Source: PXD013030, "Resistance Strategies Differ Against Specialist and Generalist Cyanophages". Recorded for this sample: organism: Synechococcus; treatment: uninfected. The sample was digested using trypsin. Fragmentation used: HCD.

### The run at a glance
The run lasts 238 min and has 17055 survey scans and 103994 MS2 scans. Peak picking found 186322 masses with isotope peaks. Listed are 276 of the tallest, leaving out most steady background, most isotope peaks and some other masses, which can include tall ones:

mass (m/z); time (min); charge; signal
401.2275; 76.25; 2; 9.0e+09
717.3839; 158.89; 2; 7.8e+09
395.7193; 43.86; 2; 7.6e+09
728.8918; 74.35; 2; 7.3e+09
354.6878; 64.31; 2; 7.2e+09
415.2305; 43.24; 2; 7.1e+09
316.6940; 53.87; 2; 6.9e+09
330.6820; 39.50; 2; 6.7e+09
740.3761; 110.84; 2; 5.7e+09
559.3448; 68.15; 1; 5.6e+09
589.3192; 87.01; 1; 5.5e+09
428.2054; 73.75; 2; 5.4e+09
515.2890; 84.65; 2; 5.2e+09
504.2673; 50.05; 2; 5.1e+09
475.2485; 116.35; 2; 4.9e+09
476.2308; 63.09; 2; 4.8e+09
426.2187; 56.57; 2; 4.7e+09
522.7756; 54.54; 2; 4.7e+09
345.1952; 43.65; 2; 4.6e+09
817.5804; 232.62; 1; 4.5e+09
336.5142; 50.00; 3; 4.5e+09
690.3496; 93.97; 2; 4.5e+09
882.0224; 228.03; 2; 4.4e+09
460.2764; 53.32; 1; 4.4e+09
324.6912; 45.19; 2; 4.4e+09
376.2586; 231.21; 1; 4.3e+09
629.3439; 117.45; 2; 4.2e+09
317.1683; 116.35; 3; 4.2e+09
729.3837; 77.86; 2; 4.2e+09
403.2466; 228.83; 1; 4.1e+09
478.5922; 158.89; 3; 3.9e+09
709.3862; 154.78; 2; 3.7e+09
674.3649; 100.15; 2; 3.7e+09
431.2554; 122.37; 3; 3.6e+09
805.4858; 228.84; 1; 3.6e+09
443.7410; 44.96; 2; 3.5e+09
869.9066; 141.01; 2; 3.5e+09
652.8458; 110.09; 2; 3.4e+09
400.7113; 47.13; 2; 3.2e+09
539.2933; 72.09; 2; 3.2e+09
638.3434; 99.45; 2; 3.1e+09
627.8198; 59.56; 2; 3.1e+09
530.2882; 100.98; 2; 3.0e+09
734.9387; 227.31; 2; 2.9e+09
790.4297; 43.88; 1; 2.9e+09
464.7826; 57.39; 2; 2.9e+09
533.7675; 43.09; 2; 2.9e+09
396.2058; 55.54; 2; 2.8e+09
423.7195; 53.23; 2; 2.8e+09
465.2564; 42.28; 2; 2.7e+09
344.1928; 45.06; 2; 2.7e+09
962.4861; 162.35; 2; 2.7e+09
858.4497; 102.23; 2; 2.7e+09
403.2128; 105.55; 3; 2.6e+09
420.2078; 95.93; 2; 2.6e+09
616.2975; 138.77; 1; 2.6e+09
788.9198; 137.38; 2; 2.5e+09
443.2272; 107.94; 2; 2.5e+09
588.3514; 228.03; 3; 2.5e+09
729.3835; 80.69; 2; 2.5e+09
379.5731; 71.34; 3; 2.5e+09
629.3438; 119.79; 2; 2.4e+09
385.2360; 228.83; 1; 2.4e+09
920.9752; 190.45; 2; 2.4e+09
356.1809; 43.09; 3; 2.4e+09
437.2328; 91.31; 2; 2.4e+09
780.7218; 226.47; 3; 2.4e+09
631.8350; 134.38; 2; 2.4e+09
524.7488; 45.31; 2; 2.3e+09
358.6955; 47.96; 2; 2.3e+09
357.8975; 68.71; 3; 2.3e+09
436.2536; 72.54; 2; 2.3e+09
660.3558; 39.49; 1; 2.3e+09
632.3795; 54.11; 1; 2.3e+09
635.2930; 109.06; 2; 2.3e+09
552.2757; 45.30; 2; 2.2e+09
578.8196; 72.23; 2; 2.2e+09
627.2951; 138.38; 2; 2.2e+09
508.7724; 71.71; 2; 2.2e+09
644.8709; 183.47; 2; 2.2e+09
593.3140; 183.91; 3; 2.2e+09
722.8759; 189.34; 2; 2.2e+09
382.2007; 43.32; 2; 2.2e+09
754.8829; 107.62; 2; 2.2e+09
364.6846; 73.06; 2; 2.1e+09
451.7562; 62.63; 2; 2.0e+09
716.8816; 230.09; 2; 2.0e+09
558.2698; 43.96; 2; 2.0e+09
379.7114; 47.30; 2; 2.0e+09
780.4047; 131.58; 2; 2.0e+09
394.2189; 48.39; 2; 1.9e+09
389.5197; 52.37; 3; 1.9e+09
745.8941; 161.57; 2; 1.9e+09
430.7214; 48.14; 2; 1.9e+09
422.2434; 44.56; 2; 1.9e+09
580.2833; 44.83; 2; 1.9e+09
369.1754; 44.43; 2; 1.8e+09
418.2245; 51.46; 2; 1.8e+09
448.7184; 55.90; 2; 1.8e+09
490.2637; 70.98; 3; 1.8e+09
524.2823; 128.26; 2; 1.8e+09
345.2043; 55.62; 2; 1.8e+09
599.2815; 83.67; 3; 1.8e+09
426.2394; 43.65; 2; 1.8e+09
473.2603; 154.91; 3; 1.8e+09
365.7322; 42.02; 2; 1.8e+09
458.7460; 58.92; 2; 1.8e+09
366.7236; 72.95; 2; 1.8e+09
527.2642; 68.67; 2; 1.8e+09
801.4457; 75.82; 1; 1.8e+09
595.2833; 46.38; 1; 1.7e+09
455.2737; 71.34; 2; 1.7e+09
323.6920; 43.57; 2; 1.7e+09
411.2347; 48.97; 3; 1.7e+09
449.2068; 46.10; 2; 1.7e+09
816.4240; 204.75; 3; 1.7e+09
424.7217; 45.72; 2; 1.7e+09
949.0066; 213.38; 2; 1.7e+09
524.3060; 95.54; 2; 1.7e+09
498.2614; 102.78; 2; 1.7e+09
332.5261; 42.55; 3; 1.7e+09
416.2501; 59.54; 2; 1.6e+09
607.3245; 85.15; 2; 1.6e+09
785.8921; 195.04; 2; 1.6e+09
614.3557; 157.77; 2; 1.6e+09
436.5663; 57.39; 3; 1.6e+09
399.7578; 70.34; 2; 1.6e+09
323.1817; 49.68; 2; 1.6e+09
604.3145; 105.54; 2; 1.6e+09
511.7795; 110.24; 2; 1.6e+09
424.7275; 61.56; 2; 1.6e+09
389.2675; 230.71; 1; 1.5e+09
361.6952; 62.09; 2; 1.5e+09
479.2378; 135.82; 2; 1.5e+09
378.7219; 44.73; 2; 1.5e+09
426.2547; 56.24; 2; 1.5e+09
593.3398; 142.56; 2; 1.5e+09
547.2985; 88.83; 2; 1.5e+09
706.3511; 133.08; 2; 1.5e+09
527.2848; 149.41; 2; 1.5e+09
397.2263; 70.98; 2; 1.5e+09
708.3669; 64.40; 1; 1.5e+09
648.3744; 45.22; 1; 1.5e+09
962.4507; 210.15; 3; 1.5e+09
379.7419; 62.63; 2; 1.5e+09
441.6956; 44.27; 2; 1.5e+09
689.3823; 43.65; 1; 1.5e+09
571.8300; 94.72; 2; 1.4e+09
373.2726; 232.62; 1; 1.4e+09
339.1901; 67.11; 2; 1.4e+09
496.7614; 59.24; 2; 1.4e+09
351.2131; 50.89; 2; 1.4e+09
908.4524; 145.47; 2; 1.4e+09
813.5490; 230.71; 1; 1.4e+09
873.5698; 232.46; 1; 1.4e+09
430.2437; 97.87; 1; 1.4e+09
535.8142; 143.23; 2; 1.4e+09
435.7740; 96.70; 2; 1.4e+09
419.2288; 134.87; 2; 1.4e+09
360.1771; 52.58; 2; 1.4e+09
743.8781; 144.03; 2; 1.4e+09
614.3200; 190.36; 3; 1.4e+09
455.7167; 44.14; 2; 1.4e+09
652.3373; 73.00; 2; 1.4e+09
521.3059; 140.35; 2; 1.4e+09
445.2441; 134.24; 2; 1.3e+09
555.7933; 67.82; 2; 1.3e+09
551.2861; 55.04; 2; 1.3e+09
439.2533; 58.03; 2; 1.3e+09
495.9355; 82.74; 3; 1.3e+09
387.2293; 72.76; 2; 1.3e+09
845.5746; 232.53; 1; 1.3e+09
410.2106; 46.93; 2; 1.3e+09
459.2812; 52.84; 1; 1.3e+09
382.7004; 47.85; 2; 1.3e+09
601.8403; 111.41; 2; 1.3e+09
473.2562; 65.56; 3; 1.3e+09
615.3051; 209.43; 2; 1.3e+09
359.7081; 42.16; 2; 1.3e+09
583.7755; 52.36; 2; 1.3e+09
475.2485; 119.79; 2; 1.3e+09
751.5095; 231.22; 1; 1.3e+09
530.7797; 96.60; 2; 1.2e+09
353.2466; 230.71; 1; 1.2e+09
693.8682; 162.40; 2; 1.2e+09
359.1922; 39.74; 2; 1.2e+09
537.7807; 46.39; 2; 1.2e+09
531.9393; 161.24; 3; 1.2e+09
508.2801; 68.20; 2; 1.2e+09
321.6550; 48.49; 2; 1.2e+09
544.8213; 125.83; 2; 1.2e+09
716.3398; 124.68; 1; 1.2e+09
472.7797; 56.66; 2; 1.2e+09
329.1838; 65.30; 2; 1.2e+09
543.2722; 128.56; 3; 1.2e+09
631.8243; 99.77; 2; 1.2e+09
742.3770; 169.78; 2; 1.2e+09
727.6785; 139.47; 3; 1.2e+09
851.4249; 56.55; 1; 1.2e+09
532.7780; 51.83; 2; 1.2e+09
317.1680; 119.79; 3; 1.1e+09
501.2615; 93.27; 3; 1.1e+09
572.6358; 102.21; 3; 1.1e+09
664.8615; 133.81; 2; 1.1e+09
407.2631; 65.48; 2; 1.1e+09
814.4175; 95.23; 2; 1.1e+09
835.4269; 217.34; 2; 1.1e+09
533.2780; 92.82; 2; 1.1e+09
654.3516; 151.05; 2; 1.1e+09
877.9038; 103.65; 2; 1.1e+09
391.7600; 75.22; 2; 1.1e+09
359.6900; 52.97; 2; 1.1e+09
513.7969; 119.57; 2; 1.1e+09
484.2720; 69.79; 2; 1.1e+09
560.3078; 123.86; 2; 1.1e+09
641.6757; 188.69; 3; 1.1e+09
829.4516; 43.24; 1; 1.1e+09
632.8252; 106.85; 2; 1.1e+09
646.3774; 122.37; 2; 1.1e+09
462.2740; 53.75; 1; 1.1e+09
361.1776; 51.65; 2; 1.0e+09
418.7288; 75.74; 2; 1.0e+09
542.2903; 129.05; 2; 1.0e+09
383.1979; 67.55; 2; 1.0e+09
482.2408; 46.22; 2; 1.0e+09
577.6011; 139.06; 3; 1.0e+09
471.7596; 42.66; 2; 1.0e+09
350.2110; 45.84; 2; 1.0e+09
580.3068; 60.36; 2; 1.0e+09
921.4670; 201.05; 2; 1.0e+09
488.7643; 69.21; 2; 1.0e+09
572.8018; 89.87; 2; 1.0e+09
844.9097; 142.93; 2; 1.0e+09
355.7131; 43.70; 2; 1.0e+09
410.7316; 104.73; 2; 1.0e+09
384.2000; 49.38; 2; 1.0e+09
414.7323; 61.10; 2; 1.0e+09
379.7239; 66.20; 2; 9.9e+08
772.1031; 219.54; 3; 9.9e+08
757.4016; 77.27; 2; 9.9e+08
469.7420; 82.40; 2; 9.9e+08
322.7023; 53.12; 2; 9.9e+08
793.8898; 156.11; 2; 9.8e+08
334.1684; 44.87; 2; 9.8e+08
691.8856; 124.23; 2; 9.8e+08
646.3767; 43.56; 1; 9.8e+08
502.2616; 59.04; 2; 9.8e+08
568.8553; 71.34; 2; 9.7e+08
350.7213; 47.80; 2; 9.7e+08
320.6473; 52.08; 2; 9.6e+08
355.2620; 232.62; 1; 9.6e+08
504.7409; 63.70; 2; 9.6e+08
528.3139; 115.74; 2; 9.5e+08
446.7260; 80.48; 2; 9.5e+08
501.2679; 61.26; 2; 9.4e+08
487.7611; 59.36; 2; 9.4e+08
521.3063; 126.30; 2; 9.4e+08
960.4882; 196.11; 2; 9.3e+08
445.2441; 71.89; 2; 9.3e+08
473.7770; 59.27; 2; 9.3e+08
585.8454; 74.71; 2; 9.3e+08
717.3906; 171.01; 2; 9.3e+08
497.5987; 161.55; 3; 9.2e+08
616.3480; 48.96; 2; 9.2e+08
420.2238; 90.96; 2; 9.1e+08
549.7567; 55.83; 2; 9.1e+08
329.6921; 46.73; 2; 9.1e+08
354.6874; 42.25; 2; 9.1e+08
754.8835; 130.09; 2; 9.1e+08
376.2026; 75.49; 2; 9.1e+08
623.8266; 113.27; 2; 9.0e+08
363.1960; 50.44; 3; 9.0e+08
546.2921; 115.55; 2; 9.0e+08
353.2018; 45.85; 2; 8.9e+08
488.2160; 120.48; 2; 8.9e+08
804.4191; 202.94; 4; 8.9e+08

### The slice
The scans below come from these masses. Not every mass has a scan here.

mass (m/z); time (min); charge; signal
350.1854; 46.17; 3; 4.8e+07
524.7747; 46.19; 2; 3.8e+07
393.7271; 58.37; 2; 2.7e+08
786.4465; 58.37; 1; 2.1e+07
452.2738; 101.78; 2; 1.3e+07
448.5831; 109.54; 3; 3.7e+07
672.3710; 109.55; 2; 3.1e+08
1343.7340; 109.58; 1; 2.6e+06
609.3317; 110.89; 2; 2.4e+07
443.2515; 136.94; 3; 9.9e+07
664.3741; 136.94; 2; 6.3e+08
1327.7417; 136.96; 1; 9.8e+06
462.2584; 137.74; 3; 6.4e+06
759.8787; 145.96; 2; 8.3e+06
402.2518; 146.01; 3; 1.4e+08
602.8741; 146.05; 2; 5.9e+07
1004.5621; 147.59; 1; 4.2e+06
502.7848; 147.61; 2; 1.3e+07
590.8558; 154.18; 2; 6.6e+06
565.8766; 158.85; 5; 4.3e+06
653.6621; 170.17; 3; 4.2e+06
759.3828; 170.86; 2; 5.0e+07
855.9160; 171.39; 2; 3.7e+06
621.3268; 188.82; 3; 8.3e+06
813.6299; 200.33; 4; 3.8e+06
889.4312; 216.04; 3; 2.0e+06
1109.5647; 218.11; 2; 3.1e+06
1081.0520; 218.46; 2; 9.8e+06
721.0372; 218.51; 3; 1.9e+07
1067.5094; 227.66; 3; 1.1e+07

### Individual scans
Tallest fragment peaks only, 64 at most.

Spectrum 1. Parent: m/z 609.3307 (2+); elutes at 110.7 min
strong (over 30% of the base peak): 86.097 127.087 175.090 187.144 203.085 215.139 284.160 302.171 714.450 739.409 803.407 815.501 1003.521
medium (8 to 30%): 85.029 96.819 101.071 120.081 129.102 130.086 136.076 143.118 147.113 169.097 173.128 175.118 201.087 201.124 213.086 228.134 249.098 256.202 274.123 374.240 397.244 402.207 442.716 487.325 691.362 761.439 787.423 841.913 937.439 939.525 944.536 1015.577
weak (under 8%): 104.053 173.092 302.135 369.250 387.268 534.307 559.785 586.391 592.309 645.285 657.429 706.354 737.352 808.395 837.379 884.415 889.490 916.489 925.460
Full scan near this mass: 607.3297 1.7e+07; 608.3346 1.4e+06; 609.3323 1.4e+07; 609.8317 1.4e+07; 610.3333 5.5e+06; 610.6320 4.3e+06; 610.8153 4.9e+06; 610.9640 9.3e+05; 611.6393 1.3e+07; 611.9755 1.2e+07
Peptide call: AMAETGAVINIK (firm, 99%)
Identified fragments: {"86.097": "immonium L/I", "104.053": "immonium M", "129.102": "y(1)-H2O+", "130.086": "y(1)-NH3+", "147.113": "y(1)+", "175.090": "a(2)+", "203.085": "b(2)+", "228.134": "GAV internal", "274.123": "b(3)+", "302.135": "AET internal", "374.240": "y(3)+", "487.325": "y(4)+", "586.391": "y(5)+", "657.429": "y(6)+", "714.450": "y(7)+", "815.501": "y(8)+", "944.536": "y(9)+", "1015.577": "y(10)+"}

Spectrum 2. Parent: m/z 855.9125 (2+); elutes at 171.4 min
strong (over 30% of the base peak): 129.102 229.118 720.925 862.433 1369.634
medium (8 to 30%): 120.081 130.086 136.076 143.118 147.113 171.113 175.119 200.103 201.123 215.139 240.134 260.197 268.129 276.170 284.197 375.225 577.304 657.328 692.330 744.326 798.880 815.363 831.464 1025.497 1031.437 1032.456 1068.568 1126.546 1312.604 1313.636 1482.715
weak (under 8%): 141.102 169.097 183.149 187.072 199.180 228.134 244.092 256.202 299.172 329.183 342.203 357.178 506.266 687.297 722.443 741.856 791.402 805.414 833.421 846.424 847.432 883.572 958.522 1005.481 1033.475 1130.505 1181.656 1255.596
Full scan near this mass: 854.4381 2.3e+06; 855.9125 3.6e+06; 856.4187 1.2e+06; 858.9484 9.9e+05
Peptide call: VELGGETYGIDAMDLK (firm, 99%)
Identified fragments: {"129.102": "y(1)-H2O+", "130.086": "y(1)-NH3+", "136.076": "immonium Y", "143.118": "LG-CO internal", "147.113": "y(1)+", "171.113": "LG internal", "187.072": "GE internal", "201.123": "a(2)+", "228.134": "LGG internal", "229.118": "b(2)+", "244.092": "GGE internal", "260.197": "y(2)+", "342.203": "b(3)+", "357.178": "ELGG internal", "375.225": "y(3)+", "506.266": "y(4)+", "577.304": "y(5)+", "692.330": "y(6)+", "741.856": "y(14)++", "805.414": "y(7)+", "862.433": "y(8)+", "1025.497": "y(9)+", "1126.546": "y(10)+", "1255.596": "y(11)+", "1312.604": "y(12)+", "1369.634": "y(13)+", "1482.715": "y(14)+"}

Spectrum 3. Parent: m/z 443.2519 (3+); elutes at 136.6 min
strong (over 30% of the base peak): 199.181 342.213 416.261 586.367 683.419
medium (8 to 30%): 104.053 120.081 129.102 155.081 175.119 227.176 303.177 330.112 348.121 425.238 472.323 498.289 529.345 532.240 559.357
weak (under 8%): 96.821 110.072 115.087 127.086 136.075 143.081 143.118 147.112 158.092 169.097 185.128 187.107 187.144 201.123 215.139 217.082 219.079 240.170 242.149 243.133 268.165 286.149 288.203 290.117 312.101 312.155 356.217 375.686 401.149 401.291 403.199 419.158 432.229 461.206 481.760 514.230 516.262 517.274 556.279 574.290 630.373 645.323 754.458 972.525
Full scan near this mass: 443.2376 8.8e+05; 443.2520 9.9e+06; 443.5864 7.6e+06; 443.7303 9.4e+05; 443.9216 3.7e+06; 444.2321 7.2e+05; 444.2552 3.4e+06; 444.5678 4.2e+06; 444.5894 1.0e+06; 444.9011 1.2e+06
Peptide call: LIESMAPGIIQR (firm, 99%)
Identified fragments: {"104.053": "immonium M", "127.086": "PG-CO internal", "155.081": "PG internal", "158.092": "y(1)-NH3+", "169.097": "AP internal", "175.119": "y(1)+", "199.181": "a(2)+", "215.139": "IE-CO internal", "217.082": "ES internal", "219.079": "SM internal", "227.176": "b(2)+", "242.149": "IQ internal", "243.133": "IE internal", "268.165": "PGI internal", "286.149": "y(2)-NH3+", "290.117": "SMA internal", "303.177": "y(2)+", "330.112": "ESM-H2O internal", "342.213": "y(6)++", "348.121": "ESM internal", "356.217": "b(3)+", "416.261": "y(3)+", "419.158": "ESMA internal", "425.238": "b(4)-H2O+", "461.206": "IESM internal", "529.345": "y(4)+", "556.279": "b(5)-H2O+", "574.290": "b(5)+", "586.367": "y(5)+", "645.323": "b(6)+", "683.419": "y(6)+", "754.458": "y(7)+", "972.525": "y(9)+"}

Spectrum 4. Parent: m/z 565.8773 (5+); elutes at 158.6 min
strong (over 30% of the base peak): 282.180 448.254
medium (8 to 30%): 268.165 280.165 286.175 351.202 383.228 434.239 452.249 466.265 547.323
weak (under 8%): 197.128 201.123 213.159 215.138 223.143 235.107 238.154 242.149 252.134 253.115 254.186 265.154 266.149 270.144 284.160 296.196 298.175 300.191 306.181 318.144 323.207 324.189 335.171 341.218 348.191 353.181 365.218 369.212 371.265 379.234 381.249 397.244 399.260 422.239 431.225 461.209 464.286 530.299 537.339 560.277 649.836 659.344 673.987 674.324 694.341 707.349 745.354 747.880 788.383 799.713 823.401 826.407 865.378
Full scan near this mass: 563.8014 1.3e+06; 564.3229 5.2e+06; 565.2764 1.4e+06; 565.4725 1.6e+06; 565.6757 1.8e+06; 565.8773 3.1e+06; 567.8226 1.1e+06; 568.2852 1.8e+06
Peptide call: LQNAYDVYSAERDPAHGLFTSHFGK selected as M+2 (tentative, 60%)
Identified fragments: {"242.149": "b(2)+", "351.202": "y(3)+", "649.836": "y(12)++", "673.987": "y(18)+++", "674.324": "y(18)+++ M+1", "707.349": "y(13)++", "745.354": "y(20)+++", "799.713": "y(21)+++", "823.401": "y(7)+"}

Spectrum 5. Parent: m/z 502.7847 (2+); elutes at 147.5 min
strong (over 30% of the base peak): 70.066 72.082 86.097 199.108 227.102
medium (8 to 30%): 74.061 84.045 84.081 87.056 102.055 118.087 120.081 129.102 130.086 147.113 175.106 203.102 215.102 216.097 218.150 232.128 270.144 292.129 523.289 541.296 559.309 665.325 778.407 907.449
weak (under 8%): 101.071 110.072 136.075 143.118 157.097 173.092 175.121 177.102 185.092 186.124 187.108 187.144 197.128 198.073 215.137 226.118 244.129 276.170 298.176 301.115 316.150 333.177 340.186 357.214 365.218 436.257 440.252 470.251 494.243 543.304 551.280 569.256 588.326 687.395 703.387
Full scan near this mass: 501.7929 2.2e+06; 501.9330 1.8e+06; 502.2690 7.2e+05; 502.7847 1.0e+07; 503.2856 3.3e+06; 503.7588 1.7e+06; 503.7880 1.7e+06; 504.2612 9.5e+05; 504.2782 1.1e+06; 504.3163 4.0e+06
Peptide call: TTLTAAITNV (firm, 99%)
Identified fragments: {"72.082": "immonium V", "74.061": "a(1)+", "86.097": "immonium L/I", "87.056": "immonium N", "118.087": "y(1)+", "175.106": "a(2)+", "185.092": "b(2)-H2O+", "203.102": "b(2)+", "215.102": "y(2)-NH3+", "226.118": "TAA-H2O internal", "232.128": "y(2)+", "244.129": "TAA internal", "298.176": "b(3)-H2O+", "316.150": "y(3)-NH3+", "333.177": "y(3)+", "357.214": "LTAA internal", "541.296": "b(6)-H2O+", "559.309": "b(6)+", "588.326": "y(6)+"}

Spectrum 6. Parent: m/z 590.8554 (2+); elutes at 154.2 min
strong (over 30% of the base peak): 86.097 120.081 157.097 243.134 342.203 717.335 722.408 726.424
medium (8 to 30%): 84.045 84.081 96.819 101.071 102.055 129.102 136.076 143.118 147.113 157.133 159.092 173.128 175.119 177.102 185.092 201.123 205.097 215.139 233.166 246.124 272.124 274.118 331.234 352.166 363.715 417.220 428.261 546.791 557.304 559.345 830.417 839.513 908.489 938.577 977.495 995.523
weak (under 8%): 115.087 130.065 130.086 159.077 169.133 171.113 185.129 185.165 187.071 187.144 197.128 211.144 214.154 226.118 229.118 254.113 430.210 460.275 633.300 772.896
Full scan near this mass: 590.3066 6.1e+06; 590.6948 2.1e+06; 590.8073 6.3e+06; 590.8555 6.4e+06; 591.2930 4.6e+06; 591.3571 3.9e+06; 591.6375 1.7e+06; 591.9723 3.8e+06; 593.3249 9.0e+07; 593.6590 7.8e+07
Peptide call: LEVLPLVGQGR (firm, 99%)
Identified fragments: {"84.045": "immonium E-H2O", "86.097": "immonium L/I", "101.071": "immonium Q", "102.055": "immonium E", "175.119": "y(1)+", "215.139": "a(2)+", "243.134": "b(2)+", "342.203": "b(3)+", "363.715": "y(7)++", "417.220": "y(4)+", "726.424": "y(7)+", "839.513": "y(8)+", "938.577": "y(9)+"}

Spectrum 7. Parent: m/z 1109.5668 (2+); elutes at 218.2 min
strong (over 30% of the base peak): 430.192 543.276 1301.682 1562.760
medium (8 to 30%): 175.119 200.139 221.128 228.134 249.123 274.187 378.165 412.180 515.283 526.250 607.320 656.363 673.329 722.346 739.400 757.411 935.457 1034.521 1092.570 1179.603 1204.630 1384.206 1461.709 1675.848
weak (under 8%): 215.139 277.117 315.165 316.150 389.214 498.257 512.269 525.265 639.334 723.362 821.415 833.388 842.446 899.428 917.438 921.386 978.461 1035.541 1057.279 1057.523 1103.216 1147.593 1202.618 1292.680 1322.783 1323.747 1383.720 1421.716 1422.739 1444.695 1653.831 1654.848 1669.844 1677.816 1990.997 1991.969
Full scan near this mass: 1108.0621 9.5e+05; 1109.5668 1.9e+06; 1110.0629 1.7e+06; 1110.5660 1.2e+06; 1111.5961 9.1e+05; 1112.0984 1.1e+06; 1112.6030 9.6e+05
Peptide call: [Carbamidomethyl]-GISDIITC[Carbamidomethyl]PGLVNVDFADVR (tentative, 60%)
Identified fragments: {"175.119": "y(1)+", "200.139": "a(2)+", "215.139": "IT internal", "228.134": "b(2)+", "274.187": "y(2)+", "315.165": "b(3)+", "316.150": "ISD internal", "389.214": "y(3)+", "412.180": "b(4)-H2O+", "430.192": "b(4)+", "515.283": "a(5)+", "525.265": "b(5)-H2O+", "543.276": "b(5)+", "607.320": "y(5)+", "656.363": "b(6)+", "722.346": "y(6)+", "739.400": "b(7)-H2O+", "757.411": "b(7)+", "821.415": "y(7)+", "899.428": "b(8)-H2O+", "917.438": "b(8)+", "935.457": "y(8)+", "1034.521": "y(9)+", "1204.630": "y(11)+", "1301.682": "y(12)+", "1444.695": "y(13)-NH3+", "1461.709": "y(13)+", "1562.760": "y(14)+", "1675.848": "y(15)+", "1990.997": "y(18)+"}

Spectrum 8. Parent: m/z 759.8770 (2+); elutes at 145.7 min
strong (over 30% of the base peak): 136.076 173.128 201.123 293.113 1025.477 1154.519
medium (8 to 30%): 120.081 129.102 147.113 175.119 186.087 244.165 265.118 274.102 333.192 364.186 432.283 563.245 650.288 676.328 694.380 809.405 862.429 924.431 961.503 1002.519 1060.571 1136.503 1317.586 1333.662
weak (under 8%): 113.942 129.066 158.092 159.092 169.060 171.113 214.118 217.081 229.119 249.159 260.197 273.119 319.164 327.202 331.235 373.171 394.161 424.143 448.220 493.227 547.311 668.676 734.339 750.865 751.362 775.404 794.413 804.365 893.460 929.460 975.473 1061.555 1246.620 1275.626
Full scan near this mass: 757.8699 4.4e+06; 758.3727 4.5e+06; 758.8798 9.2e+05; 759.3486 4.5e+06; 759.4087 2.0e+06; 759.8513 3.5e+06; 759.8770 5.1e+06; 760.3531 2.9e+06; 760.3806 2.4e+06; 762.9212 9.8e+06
Peptide call: GQSGEVVSVLN[Deamidated]DWK (firm, 99%)
Identified fragments: {"129.102": "y(1)-H2O+", "147.113": "y(1)+", "158.092": "a(2)+", "159.092": "immonium W", "169.060": "b(2)-NH3+", "186.087": "b(2)+", "273.119": "b(3)+", "333.192": "y(2)+", "448.220": "y(3)+", "563.245": "y(4)+", "676.328": "y(5)+", "750.865": "precursor-H2O++", "751.362": "precursor-NH3++", "775.404": "y(6)+", "862.429": "y(7)+", "961.503": "y(8)+", "1060.571": "y(9)+", "1246.620": "y(11)+", "1333.662": "y(12)+"}

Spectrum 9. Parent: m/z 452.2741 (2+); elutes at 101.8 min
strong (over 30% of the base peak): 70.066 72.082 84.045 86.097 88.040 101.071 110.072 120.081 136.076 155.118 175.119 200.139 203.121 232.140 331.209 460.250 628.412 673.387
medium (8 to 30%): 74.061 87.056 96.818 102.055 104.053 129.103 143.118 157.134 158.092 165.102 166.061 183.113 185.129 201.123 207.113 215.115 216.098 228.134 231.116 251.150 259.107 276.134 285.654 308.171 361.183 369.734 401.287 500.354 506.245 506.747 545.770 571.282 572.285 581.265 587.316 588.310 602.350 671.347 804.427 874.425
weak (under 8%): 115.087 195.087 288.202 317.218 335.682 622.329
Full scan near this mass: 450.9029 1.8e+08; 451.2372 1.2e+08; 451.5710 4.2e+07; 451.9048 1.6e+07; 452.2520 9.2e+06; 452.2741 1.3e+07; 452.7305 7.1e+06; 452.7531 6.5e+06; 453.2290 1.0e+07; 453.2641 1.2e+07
Peptide call: FQQVLIR (firm, 99%)
Identified fragments: {"72.082": "immonium V", "84.045": "immonium Q-NH3", "86.097": "immonium L/I", "101.071": "immonium Q", "120.081": "immonium F", "158.092": "y(1)-NH3+", "175.119": "y(1)+", "259.107": "b(2)-NH3+", "276.134": "b(2)+", "288.202": "y(2)+", "401.287": "y(3)+", "500.354": "y(4)+", "628.412": "y(5)+"}

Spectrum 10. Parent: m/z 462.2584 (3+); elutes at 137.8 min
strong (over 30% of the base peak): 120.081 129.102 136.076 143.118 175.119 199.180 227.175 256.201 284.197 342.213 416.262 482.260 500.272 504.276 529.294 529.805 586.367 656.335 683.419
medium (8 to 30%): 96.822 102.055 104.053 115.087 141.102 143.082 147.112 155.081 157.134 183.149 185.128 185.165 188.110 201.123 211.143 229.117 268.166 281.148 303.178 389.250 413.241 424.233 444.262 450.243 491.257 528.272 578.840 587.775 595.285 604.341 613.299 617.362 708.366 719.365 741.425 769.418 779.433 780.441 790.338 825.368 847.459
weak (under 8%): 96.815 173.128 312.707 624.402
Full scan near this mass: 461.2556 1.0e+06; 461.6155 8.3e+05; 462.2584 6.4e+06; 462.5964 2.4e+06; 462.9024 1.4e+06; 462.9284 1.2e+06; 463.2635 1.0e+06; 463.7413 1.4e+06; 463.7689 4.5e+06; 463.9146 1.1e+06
Compared with scan 3, the neutral mass is about 57.02 Da heavier. The peaks in common include scan 3's y(1)+, y(2)+, y(3)+, y(5)+, y(6)+ and y(6)++. Shifted by that mass: that scan's b(2)+ to 284.197, b(3)+ to 413.241.
Peptide call: [Carbamidomethyl]-LIESMAPGIIQR (fair, 65%); alternatively LIE[Carbamidomethyl]SMAPGIIQR (speculative, 5%)
These differ only in where the modification sits.
Identified fragments, assuming the first: {"102.055": "immonium E", "104.053": "immonium M", "143.118": "a(1)+", "175.119": "y(1)+", "256.201": "a(2)+", "268.166": "PGI internal", "284.197": "b(2)+", "303.178": "y(2)+", "342.213": "y(6)++", "413.241": "b(3)+", "416.262": "y(3)+", "482.260": "b(4)-H2O+", "500.272": "b(4)+", "586.367": "y(5)+", "613.299": "b(5)-H2O+", "683.419": "y(6)+"}

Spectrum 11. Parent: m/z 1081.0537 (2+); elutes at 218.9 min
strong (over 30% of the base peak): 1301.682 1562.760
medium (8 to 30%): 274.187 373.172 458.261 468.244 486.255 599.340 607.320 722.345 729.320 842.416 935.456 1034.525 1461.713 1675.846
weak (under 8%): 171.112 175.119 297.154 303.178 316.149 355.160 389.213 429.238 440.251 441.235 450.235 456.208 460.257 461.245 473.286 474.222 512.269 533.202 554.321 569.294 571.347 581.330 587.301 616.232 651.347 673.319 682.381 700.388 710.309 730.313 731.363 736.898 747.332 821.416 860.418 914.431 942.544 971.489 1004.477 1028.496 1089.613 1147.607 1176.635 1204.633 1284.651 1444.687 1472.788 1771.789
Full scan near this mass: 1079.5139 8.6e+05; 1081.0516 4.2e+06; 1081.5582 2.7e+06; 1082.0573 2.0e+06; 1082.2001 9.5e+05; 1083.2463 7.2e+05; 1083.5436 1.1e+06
Peptide call: GISDIITC[Carbamidomethyl]PGLVNVDFADVR (firm, 99%)
Identified fragments: {"171.112": "b(2)+", "175.119": "y(1)+", "274.187": "y(2)+", "316.149": "ISD internal", "355.160": "b(4)-H2O+", "373.172": "b(4)+", "389.213": "y(3)+", "458.261": "a(5)+", "468.244": "b(5)-H2O+", "486.255": "b(5)+", "571.347": "a(6)+", "581.330": "b(6)-H2O+", "599.340": "b(6)+", "607.320": "y(5)+", "651.347": "y(12)++", "682.381": "b(7)-H2O+", "700.388": "b(7)+", "722.345": "y(6)+", "731.363": "y(13)++", "821.416": "y(7)+", "860.418": "b(8)+", "935.456": "y(8)+", "1034.525": "y(9)+", "1147.607": "y(10)+", "1204.633": "y(11)+", "1284.651": "y(12)-NH3+", "1301.682": "y(12)+", "1444.687": "y(13)-NH3+", "1461.713": "y(13)+", "1562.760": "y(14)+", "1675.846": "y(15)+"}

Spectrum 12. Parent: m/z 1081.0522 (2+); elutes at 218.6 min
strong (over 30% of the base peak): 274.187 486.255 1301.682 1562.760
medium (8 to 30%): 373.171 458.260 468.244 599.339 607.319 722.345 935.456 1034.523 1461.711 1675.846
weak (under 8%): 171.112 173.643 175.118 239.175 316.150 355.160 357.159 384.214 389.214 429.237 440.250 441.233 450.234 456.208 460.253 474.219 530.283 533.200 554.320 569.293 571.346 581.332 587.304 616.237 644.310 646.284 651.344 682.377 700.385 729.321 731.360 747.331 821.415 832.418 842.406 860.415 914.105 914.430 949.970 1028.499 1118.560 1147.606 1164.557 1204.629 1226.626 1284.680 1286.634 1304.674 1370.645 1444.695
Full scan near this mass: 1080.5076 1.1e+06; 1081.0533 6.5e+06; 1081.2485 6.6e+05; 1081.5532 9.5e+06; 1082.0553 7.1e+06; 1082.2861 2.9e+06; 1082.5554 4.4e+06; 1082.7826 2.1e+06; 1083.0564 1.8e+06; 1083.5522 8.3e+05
Same precursor as scan 11 and at about the same time. Recurring here: that scan's y(10)+, y(11)+, y(12)+, y(12)++, y(13)+, y(13)++, y(14)+ and y(15)+.
Peptide call: GISDIITC[Carbamidomethyl]PGLVNVDFADVR (firm, 99%)
Identified fragments: {"171.112": "b(2)+", "175.118": "y(1)+", "274.187": "y(2)+", "316.150": "ISD internal", "355.160": "b(4)-H2O+", "373.171": "b(4)+", "389.214": "y(3)+", "458.260": "a(5)+", "460.253": "y(4)+", "468.244": "b(5)-H2O+", "486.255": "b(5)+", "571.346": "a(6)+", "581.332": "b(6)-H2O+", "599.339": "b(6)+", "607.319": "y(5)+", "651.344": "y(12)++", "682.377": "b(7)-H2O+", "700.385": "b(7)+", "722.345": "y(6)+", "731.360": "y(13)++", "821.415": "y(7)+", "832.418": "a(8)+", "842.406": "b(8)-H2O+", "860.415": "b(8)+", "935.456": "y(8)+", "1034.523": "y(9)+", "1147.606": "y(10)+", "1204.629": "y(11)+", "1301.682": "y(12)+", "1444.695": "y(13)-NH3+", "1461.711": "y(13)+", "1562.760": "y(14)+", "1675.846": "y(15)+"}

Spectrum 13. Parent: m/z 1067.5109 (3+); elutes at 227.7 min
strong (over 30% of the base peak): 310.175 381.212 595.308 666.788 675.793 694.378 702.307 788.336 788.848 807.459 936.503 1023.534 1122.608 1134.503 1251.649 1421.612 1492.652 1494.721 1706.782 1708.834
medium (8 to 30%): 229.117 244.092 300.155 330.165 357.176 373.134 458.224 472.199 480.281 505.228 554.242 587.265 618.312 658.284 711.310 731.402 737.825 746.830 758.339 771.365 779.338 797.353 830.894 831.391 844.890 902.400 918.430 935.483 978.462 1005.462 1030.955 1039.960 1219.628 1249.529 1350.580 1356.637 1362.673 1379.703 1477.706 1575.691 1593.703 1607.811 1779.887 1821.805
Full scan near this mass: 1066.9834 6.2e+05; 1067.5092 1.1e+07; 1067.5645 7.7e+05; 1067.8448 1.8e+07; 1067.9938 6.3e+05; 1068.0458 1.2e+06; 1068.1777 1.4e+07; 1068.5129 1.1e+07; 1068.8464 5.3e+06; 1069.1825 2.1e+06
Peptide call: DIAAERDFSEDTAATIDQEVSELVDVAYK (firm, 99%)
Identified fragments: {"229.117": "b(2)+", "244.092": "DQ internal", "300.155": "b(3)+", "310.175": "y(2)+", "330.165": "TID internal", "357.176": "IDQ internal", "373.134": "DQE internal", "381.212": "y(3)+", "458.224": "TIDQ internal", "472.199": "DQEV internal", "480.281": "y(4)+", "595.308": "y(5)+", "666.788": "b(12)-H2O++", "675.793": "b(12)++", "694.378": "y(6)+", "702.307": "b(13)-H2O++", "711.310": "b(13)++", "737.825": "b(14)-H2O++", "746.830": "b(14)++", "771.365": "b(7)+", "797.353": "b(15)++", "807.459": "y(7)+", "844.890": "b(16)-H2O++", "902.400": "b(17)-H2O++", "918.430": "b(8)+", "936.503": "y(8)+", "1005.462": "b(9)+", "1023.534": "y(9)+", "1030.955": "b(19)-H2O++", "1039.960": "b(19)++", "1122.608": "y(10)+", "1134.503": "b(10)+", "1249.529": "b(11)+", "1251.649": "y(11)+", "1350.580": "b(12)+", "1362.673": "y(12)-NH3+", "1379.703": "y(12)+", "1421.612": "b(13)+", "1477.706": "y(13)-NH3+", "1492.652": "b(14)+", "1494.721": "y(13)+", "1575.691": "b(15)-H2O+", "1593.703": "b(15)+", "1607.811": "y(14)+", "1706.782": "b(16)+", "1779.887": "y(16)+", "1821.805": "b(17)+"}

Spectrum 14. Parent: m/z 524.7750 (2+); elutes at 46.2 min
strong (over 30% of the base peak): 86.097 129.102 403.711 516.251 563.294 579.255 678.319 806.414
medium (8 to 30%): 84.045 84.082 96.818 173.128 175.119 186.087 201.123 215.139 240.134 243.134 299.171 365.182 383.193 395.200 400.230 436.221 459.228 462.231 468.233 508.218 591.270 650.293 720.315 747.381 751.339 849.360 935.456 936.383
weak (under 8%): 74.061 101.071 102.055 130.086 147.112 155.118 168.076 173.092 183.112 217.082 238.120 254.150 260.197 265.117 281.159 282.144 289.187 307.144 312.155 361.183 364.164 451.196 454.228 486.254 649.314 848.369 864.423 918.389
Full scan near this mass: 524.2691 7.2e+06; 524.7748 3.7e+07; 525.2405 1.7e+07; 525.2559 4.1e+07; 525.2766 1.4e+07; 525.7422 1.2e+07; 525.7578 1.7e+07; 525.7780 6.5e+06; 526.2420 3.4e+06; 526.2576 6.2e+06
Peptide call: IEKDYPQR (firm, 99%)
Identified fragments: {"84.045": "immonium E-H2O", "84.082": "immonium K-NH3", "86.097": "immonium L/I", "101.071": "immonium Q", "102.055": "immonium E", "175.119": "y(1)+", "215.139": "a(2)+", "243.134": "b(2)+", "395.200": "y(6)-NH3++", "400.230": "y(3)+", "403.711": "y(6)++", "459.228": "y(7)-H2O++", "468.233": "y(7)++", "486.254": "b(4)+", "563.294": "y(4)+", "649.314": "b(5)+", "678.319": "y(5)+", "806.414": "y(6)+", "935.456": "y(7)+"}
Likely co-fragmented peptide: QGITAAGSGC[Carbamidomethyl]K (2+, m/z 525.26): y(1)+ 147.112, b(2)+ 186.087, b(3)+ 299.171, y(2)+ 307.144, y(3)+ 364.164, y(4)+ 451.196, y(5)+ 508.218, y(6)+ 579.255, y(7)+ 650.293, y(8)+ 751.339, y(9)+ 864.423

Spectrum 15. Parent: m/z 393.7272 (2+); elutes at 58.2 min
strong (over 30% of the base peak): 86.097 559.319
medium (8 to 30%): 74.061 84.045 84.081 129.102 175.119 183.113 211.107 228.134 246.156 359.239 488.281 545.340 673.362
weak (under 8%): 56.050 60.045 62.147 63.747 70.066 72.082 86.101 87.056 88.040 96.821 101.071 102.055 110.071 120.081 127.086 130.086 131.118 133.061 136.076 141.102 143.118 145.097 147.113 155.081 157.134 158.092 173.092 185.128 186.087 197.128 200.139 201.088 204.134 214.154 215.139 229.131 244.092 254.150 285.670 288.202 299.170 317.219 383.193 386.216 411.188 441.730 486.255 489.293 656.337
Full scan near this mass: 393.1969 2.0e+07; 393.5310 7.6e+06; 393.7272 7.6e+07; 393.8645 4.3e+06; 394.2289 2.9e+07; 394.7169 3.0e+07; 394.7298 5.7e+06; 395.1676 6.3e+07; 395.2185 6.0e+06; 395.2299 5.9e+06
Peptide call: LNAEIAR (firm, 99%)
Identified fragments: {"84.045": "immonium E-H2O", "86.097": "immonium L/I", "87.056": "immonium N", "102.055": "immonium E", "157.134": "IA-CO internal", "158.092": "y(1)-NH3+", "173.092": "AE-CO internal", "175.119": "y(1)+", "185.128": "IA internal", "186.087": "NA internal", "200.139": "a(2)+", "201.088": "AE internal", "211.107": "b(2)-NH3+", "228.134": "b(2)+", "229.131": "y(2)-NH3+", "246.156": "y(2)+", "299.170": "b(3)+", "359.239": "y(3)+", "411.188": "b(4)-NH3+", "488.281": "y(4)+", "559.319": "y(5)+", "656.337": "y(6)-NH3+", "673.362": "y(6)+"}

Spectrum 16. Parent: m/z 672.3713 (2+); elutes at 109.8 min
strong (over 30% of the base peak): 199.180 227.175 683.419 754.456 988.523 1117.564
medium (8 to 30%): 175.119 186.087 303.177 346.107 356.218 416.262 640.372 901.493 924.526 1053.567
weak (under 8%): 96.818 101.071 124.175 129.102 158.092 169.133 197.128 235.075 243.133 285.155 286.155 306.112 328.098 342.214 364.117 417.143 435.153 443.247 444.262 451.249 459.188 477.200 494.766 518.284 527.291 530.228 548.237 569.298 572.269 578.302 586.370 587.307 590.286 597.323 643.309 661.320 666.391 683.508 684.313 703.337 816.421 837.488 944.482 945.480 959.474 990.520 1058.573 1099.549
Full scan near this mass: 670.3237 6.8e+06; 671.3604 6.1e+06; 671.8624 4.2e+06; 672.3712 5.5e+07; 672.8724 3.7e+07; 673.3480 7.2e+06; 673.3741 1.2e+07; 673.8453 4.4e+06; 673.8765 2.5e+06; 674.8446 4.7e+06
Against scan 3, this peptide measures about 15.99 Da heavier. Recurring here: scan 3's b(3)+, y(1)+, y(2)+, y(3)+, y(5)+, y(6)+, y(6)++ and y(7)+. Moved by the same mass: that scan's b(5)+ to 590.286, b(6)+ to 661.320, y(9)+ to 988.523.
Peptide call: LIESM[Oxidation]APGIIQR (firm, 99%)
Identified fragments: {"101.071": "immonium Q", "158.092": "y(1)-NH3+", "175.119": "y(1)+", "199.180": "a(2)+", "227.175": "b(2)+", "235.075": "SM[Oxidation] internal", "243.133": "IE internal", "303.177": "y(2)+", "306.112": "SM[Oxidation]A internal", "342.214": "y(6)++", "346.107": "ESM[Oxidation]-H2O internal", "356.218": "b(3)+", "364.117": "ESM[Oxidation] internal", "416.262": "y(3)+", "435.153": "ESM[Oxidation]A internal", "443.247": "b(4)+", "451.249": "y(8)++", "477.200": "IESM[Oxidation] internal", "494.766": "y(9)++", "572.269": "b(5)-H2O+", "586.370": "y(5)+", "590.286": "b(5)+", "597.323": "b(6)-CH4SO+", "640.372": "precursor-CH4SO++", "643.309": "b(6)-H2O+", "661.320": "b(6)+", "666.391": "y(6)-NH3+", "683.419": "y(6)+", "754.456": "y(7)+", "901.493": "y(8)+", "924.526": "y(9)-CH4SO+", "988.523": "y(9)+", "1053.567": "y(10)-CH4SO+", "1099.549": "y(10)-H2O+", "1117.564": "y(10)+"}

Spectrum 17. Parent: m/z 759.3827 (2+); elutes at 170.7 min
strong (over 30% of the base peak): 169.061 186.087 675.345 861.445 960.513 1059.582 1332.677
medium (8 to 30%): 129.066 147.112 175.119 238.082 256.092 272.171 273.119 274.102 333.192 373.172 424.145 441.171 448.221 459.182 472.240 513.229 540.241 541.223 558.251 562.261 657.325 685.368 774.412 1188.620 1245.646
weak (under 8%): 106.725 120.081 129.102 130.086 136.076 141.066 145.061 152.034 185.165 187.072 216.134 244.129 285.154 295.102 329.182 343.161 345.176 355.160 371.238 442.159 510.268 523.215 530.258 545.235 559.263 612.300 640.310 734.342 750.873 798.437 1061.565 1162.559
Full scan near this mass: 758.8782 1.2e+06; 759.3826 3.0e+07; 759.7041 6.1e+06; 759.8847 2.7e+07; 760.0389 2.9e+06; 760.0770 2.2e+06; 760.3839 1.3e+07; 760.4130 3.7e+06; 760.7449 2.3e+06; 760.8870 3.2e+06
Against scan 8, the neutral mass is about 0.99 Da lighter. Recurring here: scan 8's b(2)+, b(3)+, y(1)+, y(2)+ and y(3)+. Shifted by that mass: that scan's y(4)+ to 562.261, y(5)+ to 675.345, y(6)+ to 774.412, y(7)+ to 861.445, y(8)+ to 960.513.
Peptide call: GQSGEVVSVLNDWK (firm, 99%)
Identified fragments: {"129.102": "y(1)-H2O+", "130.086": "y(1)-NH3+", "145.061": "SG internal", "147.112": "y(1)+", "169.061": "b(2)-NH3+", "186.087": "b(2)+", "187.072": "GE internal", "256.092": "b(3)-NH3+", "273.119": "b(3)+", "274.102": "SGE internal", "333.192": "y(2)+", "343.161": "LND internal", "373.172": "SGEV internal", "441.171": "b(5)-H2O+", "442.159": "b(5)-NH3+", "448.221": "y(3)+", "459.182": "b(5)+", "530.258": "a(6)+", "540.241": "b(6)-H2O+", "541.223": "b(6)-NH3+", "545.235": "y(4)-NH3+", "558.251": "b(6)+", "562.261": "y(4)+", "657.325": "b(7)+", "675.345": "y(5)+", "750.873": "precursor-NH3++", "774.412": "y(6)+", "861.445": "y(7)+", "960.513": "y(8)+", "1059.582": "y(9)+", "1188.620": "y(10)+", "1245.646": "y(11)+", "1332.677": "y(12)+"}

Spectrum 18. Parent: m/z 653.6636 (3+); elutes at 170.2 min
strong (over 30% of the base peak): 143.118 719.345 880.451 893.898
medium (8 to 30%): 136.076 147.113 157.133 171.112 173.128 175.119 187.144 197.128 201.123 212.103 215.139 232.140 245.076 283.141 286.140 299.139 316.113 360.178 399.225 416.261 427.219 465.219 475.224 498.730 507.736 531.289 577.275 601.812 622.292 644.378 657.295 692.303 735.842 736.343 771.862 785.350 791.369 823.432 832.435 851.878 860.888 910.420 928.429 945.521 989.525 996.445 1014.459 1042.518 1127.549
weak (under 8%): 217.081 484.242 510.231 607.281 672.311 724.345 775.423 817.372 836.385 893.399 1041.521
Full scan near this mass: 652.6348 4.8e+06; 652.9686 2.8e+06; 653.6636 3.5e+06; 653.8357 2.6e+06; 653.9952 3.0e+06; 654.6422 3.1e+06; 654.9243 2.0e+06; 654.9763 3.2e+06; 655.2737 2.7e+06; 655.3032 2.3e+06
Peptide call: HLDGSFQQTLLPFGGGER (firm, 99%)
Identified fragments: {"175.119": "y(1)+", "212.103": "b(4)++", "360.178": "y(7)++", "475.224": "y(5)+", "498.730": "b(9)-H2O++", "507.736": "b(9)++", "510.231": "b(5)+", "622.292": "y(6)+", "657.295": "b(6)+", "719.345": "y(7)+", "785.350": "b(7)+", "832.435": "y(8)+", "945.521": "y(9)+", "996.445": "b(9)-H2O+", "1014.459": "b(9)+", "1127.549": "b(10)+"}
Likely co-fragmented peptide: AVDEAGADWIHVDVMDGR (3+, m/z 652.64): b(2)+ 171.112, y(2)+ 232.140, b(3)+ 286.140, y(5)+ 577.275, y(6)+ 692.303, y(7)+ 791.369, y(8)+ 928.429, y(9)+ 1041.521

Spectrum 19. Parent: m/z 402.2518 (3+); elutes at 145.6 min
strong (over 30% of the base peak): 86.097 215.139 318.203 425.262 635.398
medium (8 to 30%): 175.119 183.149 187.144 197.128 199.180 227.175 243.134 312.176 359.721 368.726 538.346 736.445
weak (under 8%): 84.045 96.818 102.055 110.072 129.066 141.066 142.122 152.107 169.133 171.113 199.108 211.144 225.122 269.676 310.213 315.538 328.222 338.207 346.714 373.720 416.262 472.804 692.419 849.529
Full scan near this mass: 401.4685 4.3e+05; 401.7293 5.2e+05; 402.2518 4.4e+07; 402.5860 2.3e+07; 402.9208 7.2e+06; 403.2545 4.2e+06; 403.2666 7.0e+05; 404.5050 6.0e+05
Peptide call: ELILTPIIHR (firm, 99%)
Identified fragments: {"84.045": "immonium E-H2O", "86.097": "immonium L/I", "102.055": "a(1)+", "110.072": "immonium H", "171.113": "TP-CO internal", "175.119": "y(1)+", "183.149": "PI-CO internal", "199.108": "TP internal", "199.180": "LI-CO internal", "211.144": "PI internal", "215.139": "a(2)+", "225.122": "b(2)-H2O+", "227.175": "LI internal", "243.134": "b(2)+", "269.676": "y(4)++", "312.176": "y(2)+", "318.203": "y(5)++", "328.222": "a(3)+", "338.207": "b(3)-H2O+", "359.721": "y(6)-H2O++", "368.726": "y(6)++", "416.262": "y(7)-H2O++", "425.262": "y(3)+", "472.804": "y(8)-H2O++", "538.346": "y(4)+", "635.398": "y(5)+", "736.445": "y(6)+", "849.529": "y(7)+"}

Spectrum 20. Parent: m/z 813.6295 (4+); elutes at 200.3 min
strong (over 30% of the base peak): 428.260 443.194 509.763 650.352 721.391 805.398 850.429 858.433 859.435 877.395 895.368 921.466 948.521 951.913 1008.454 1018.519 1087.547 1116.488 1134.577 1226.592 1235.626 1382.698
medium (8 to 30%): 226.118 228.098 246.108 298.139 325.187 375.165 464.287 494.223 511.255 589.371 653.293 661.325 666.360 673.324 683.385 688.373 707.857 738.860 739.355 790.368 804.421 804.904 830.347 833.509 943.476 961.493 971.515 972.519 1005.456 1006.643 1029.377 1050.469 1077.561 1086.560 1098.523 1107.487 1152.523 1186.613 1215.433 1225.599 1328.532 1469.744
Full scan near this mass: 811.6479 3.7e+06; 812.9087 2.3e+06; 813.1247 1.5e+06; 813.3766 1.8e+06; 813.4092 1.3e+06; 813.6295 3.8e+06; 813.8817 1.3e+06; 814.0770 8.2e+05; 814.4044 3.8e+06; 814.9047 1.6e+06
Peptide call: GEAEDGHGFEGELSKDMLLTDPAEAADFVAK selected as M+2 (good, 90%)
Identified fragments: {"298.139": "PAE internal", "464.287": "y(4)+", "509.763": "y(10)++", "650.352": "y(6)+", "721.391": "y(7)+", "850.429": "y(8)+", "895.368": "b(17)++", "921.466": "y(9)+", "951.913": "b(18)++", "1008.454": "b(19)++", "1018.519": "y(10)+", "1029.377": "b(10)+", "1050.469": "b(20)-NH3++", "1107.487": "b(21)-H2O++", "1116.488": "b(21)++", "1328.532": "b(13)+"}

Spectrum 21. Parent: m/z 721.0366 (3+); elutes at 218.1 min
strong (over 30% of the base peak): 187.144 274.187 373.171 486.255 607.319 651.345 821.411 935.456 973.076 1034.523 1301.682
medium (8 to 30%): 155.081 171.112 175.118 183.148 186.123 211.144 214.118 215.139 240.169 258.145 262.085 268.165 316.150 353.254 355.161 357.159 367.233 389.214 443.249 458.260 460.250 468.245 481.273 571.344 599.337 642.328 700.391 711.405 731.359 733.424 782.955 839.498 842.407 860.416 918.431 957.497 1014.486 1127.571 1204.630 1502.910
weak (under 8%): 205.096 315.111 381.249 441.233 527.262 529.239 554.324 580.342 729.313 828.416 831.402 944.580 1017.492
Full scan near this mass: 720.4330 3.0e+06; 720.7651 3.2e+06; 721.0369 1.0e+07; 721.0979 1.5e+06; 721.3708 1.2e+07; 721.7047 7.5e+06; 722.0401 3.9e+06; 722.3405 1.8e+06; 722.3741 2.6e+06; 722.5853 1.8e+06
The same neutral mass as scan 12, in a different charge state and at about the same time. Shared peaks include that scan's y(5)+, y(7)+, y(8)+, y(9)+, y(11)+, y(12)+, y(12)++ and y(13)++.
Peptide call: GISDIITC[Carbamidomethyl]PGLVNVDFADVR (firm, 99%)
Identified fragments: {"155.081": "PG internal", "171.112": "b(2)+", "175.118": "y(1)+", "186.123": "VN-CO internal", "187.144": "IT-CO internal", "214.118": "VN internal", "215.139": "IT internal", "258.145": "b(3)+", "262.085": "TC[Carbamidomethyl] internal", "268.165": "PGL internal", "274.187": "y(2)+", "315.111": "C[Carbamidomethyl]PG internal", "316.150": "ISD internal", "355.161": "b(4)-H2O+", "367.233": "PGLV internal", "373.171": "b(4)+", "389.214": "y(3)+", "443.249": "DIIT internal", "458.260": "a(5)+", "460.250": "y(4)+", "468.245": "b(5)-H2O+", "481.273": "PGLVN internal", "486.255": "b(5)+", "571.344": "a(6)+", "580.342": "PGLVNV internal", "599.337": "b(6)+", "607.319": "y(5)+", "651.345": "y(12)++", "700.391": "b(7)+", "731.359": "y(13)++", "821.411": "y(7)+", "842.407": "b(8)-H2O+", "860.416": "b(8)+", "918.431": "y(8)-NH3+", "935.456": "y(8)+", "1014.486": "b(10)+", "1017.492": "y(9)-NH3+", "1034.523": "y(9)+", "1127.571": "b(11)+", "1204.630": "y(11)+", "1301.682": "y(12)+"}

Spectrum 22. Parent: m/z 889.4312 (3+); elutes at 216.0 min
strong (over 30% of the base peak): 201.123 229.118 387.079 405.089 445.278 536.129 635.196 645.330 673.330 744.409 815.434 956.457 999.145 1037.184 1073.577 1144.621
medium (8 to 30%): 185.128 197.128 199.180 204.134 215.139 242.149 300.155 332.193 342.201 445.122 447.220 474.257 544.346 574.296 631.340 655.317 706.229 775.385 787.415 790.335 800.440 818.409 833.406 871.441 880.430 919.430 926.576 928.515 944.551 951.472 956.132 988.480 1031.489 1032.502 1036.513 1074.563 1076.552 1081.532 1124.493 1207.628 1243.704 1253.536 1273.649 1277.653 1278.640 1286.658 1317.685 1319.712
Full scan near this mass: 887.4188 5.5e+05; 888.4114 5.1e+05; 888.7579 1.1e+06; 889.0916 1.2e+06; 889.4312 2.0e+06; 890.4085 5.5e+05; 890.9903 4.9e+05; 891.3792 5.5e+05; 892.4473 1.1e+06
Peptide call: DLADEM[Oxidation]VVVDTGSTDATIAVAEAAGAR selected as M+2 (good, 90%)
Identified fragments: {"201.123": "a(2)+", "229.118": "b(2)+", "300.155": "b(3)+", "574.296": "y(6)+", "645.330": "y(7)+", "744.409": "y(8)+", "790.335": "b(7)+", "815.434": "y(9)+", "928.515": "y(10)+", "988.480": "b(9)+"}

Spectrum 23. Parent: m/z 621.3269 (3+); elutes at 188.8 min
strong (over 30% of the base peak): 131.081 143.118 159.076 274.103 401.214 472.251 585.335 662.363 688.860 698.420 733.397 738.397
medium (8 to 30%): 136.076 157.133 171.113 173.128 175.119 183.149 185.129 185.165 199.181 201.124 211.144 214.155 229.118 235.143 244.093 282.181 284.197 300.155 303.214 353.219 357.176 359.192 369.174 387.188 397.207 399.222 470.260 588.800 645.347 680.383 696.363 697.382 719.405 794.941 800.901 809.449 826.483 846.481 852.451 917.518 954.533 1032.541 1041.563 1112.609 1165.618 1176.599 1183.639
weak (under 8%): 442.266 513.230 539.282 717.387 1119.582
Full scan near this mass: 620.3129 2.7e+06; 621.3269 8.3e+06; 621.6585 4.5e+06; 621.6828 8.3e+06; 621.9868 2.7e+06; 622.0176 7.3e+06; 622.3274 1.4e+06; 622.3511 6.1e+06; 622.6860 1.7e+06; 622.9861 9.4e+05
Peptide call: SADLVSLGSDALAPFDRK (firm, 99%)
Identified fragments: {"131.081": "a(2)+", "157.133": "AL-CO internal", "159.076": "b(2)+", "173.128": "SL-CO internal", "185.129": "AL internal", "201.124": "SL internal", "229.118": "DL internal", "274.103": "b(3)+", "282.181": "LAP internal", "300.155": "ADL internal", "303.214": "y(2)+", "353.219": "ALAP internal", "359.192": "a(4)+", "369.174": "b(4)-H2O+", "387.188": "b(4)+", "401.214": "y(3)-NH3+", "588.800": "y(11)++", "645.347": "y(12)++", "662.363": "y(5)+", "688.860": "y(13)++", "733.397": "y(6)+", "738.397": "y(14)++", "794.941": "y(15)++", "846.481": "y(7)+", "852.451": "y(16)++", "917.518": "y(8)+", "1032.541": "y(9)+", "1119.582": "y(10)+", "1176.599": "y(11)+"}
Likely co-fragmented peptide: GLLDAPIAASGAQLIAPER (3+, m/z 621.68): b(2)+ 171.113, y(1)+ 175.119, b(3)+ 284.197, b(4)+ 399.222, b(5)+ 470.260, y(4)+ 472.251, y(5)+ 585.335, y(6)+ 698.420, y(7)+ 826.483, y(9)+ 954.533, y(10)+ 1041.563, y(11)+ 1112.609, b(13)+ 1165.618, y(12)+ 1183.639

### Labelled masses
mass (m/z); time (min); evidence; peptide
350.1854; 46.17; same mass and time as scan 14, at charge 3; IEKDYPQR
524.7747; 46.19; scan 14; IEKDYPQR
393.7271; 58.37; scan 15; LNAEIAR
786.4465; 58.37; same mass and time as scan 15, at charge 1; LNAEIAR
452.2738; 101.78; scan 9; FQQVLIR
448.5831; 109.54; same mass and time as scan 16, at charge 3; LIESM[Oxidation]APGIIQR
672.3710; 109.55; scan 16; LIESM[Oxidation]APGIIQR
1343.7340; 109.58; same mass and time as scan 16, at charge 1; LIESM[Oxidation]APGIIQR
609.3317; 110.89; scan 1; AMAETGAVINIK
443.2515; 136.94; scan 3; LIESMAPGIIQR
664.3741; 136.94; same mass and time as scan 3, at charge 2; LIESMAPGIIQR
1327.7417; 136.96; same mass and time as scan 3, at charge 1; LIESMAPGIIQR
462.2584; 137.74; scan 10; [Carbamidomethyl]-LIESMAPGIIQR (uncertain)
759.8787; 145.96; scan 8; GQSGEVVSVLN[Deamidated]DWK
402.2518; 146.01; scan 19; ELILTPIIHR
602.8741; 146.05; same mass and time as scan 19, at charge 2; ELILTPIIHR
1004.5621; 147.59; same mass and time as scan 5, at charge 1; TTLTAAITNV
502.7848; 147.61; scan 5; TTLTAAITNV
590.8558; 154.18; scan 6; LEVLPLVGQGR
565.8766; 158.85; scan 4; LQNAYDVYSAERDPAHGLFTSHFGK selected as M+2 (uncertain)
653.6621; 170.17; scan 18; HLDGSFQQTLLPFGGGER
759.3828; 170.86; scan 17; GQSGEVVSVLNDWK
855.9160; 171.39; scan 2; VELGGETYGIDAMDLK
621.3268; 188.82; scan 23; SADLVSLGSDALAPFDRK
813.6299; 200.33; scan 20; GEAEDGHGFEGELSKDMLLTDPAEAADFVAK selected as M+2
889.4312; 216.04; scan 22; DLADEM[Oxidation]VVVDTGSTDATIAVAEAAGAR selected as M+2
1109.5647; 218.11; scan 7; [Carbamidomethyl]-GISDIITC[Carbamidomethyl]PGLVNVDFADVR (uncertain)
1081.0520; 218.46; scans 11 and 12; GISDIITC[Carbamidomethyl]PGLVNVDFADVR
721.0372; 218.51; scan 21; GISDIITC[Carbamidomethyl]PGLVNVDFADVR
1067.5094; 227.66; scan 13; DIAAERDFSEDTAATIDQEVSELVDVAYK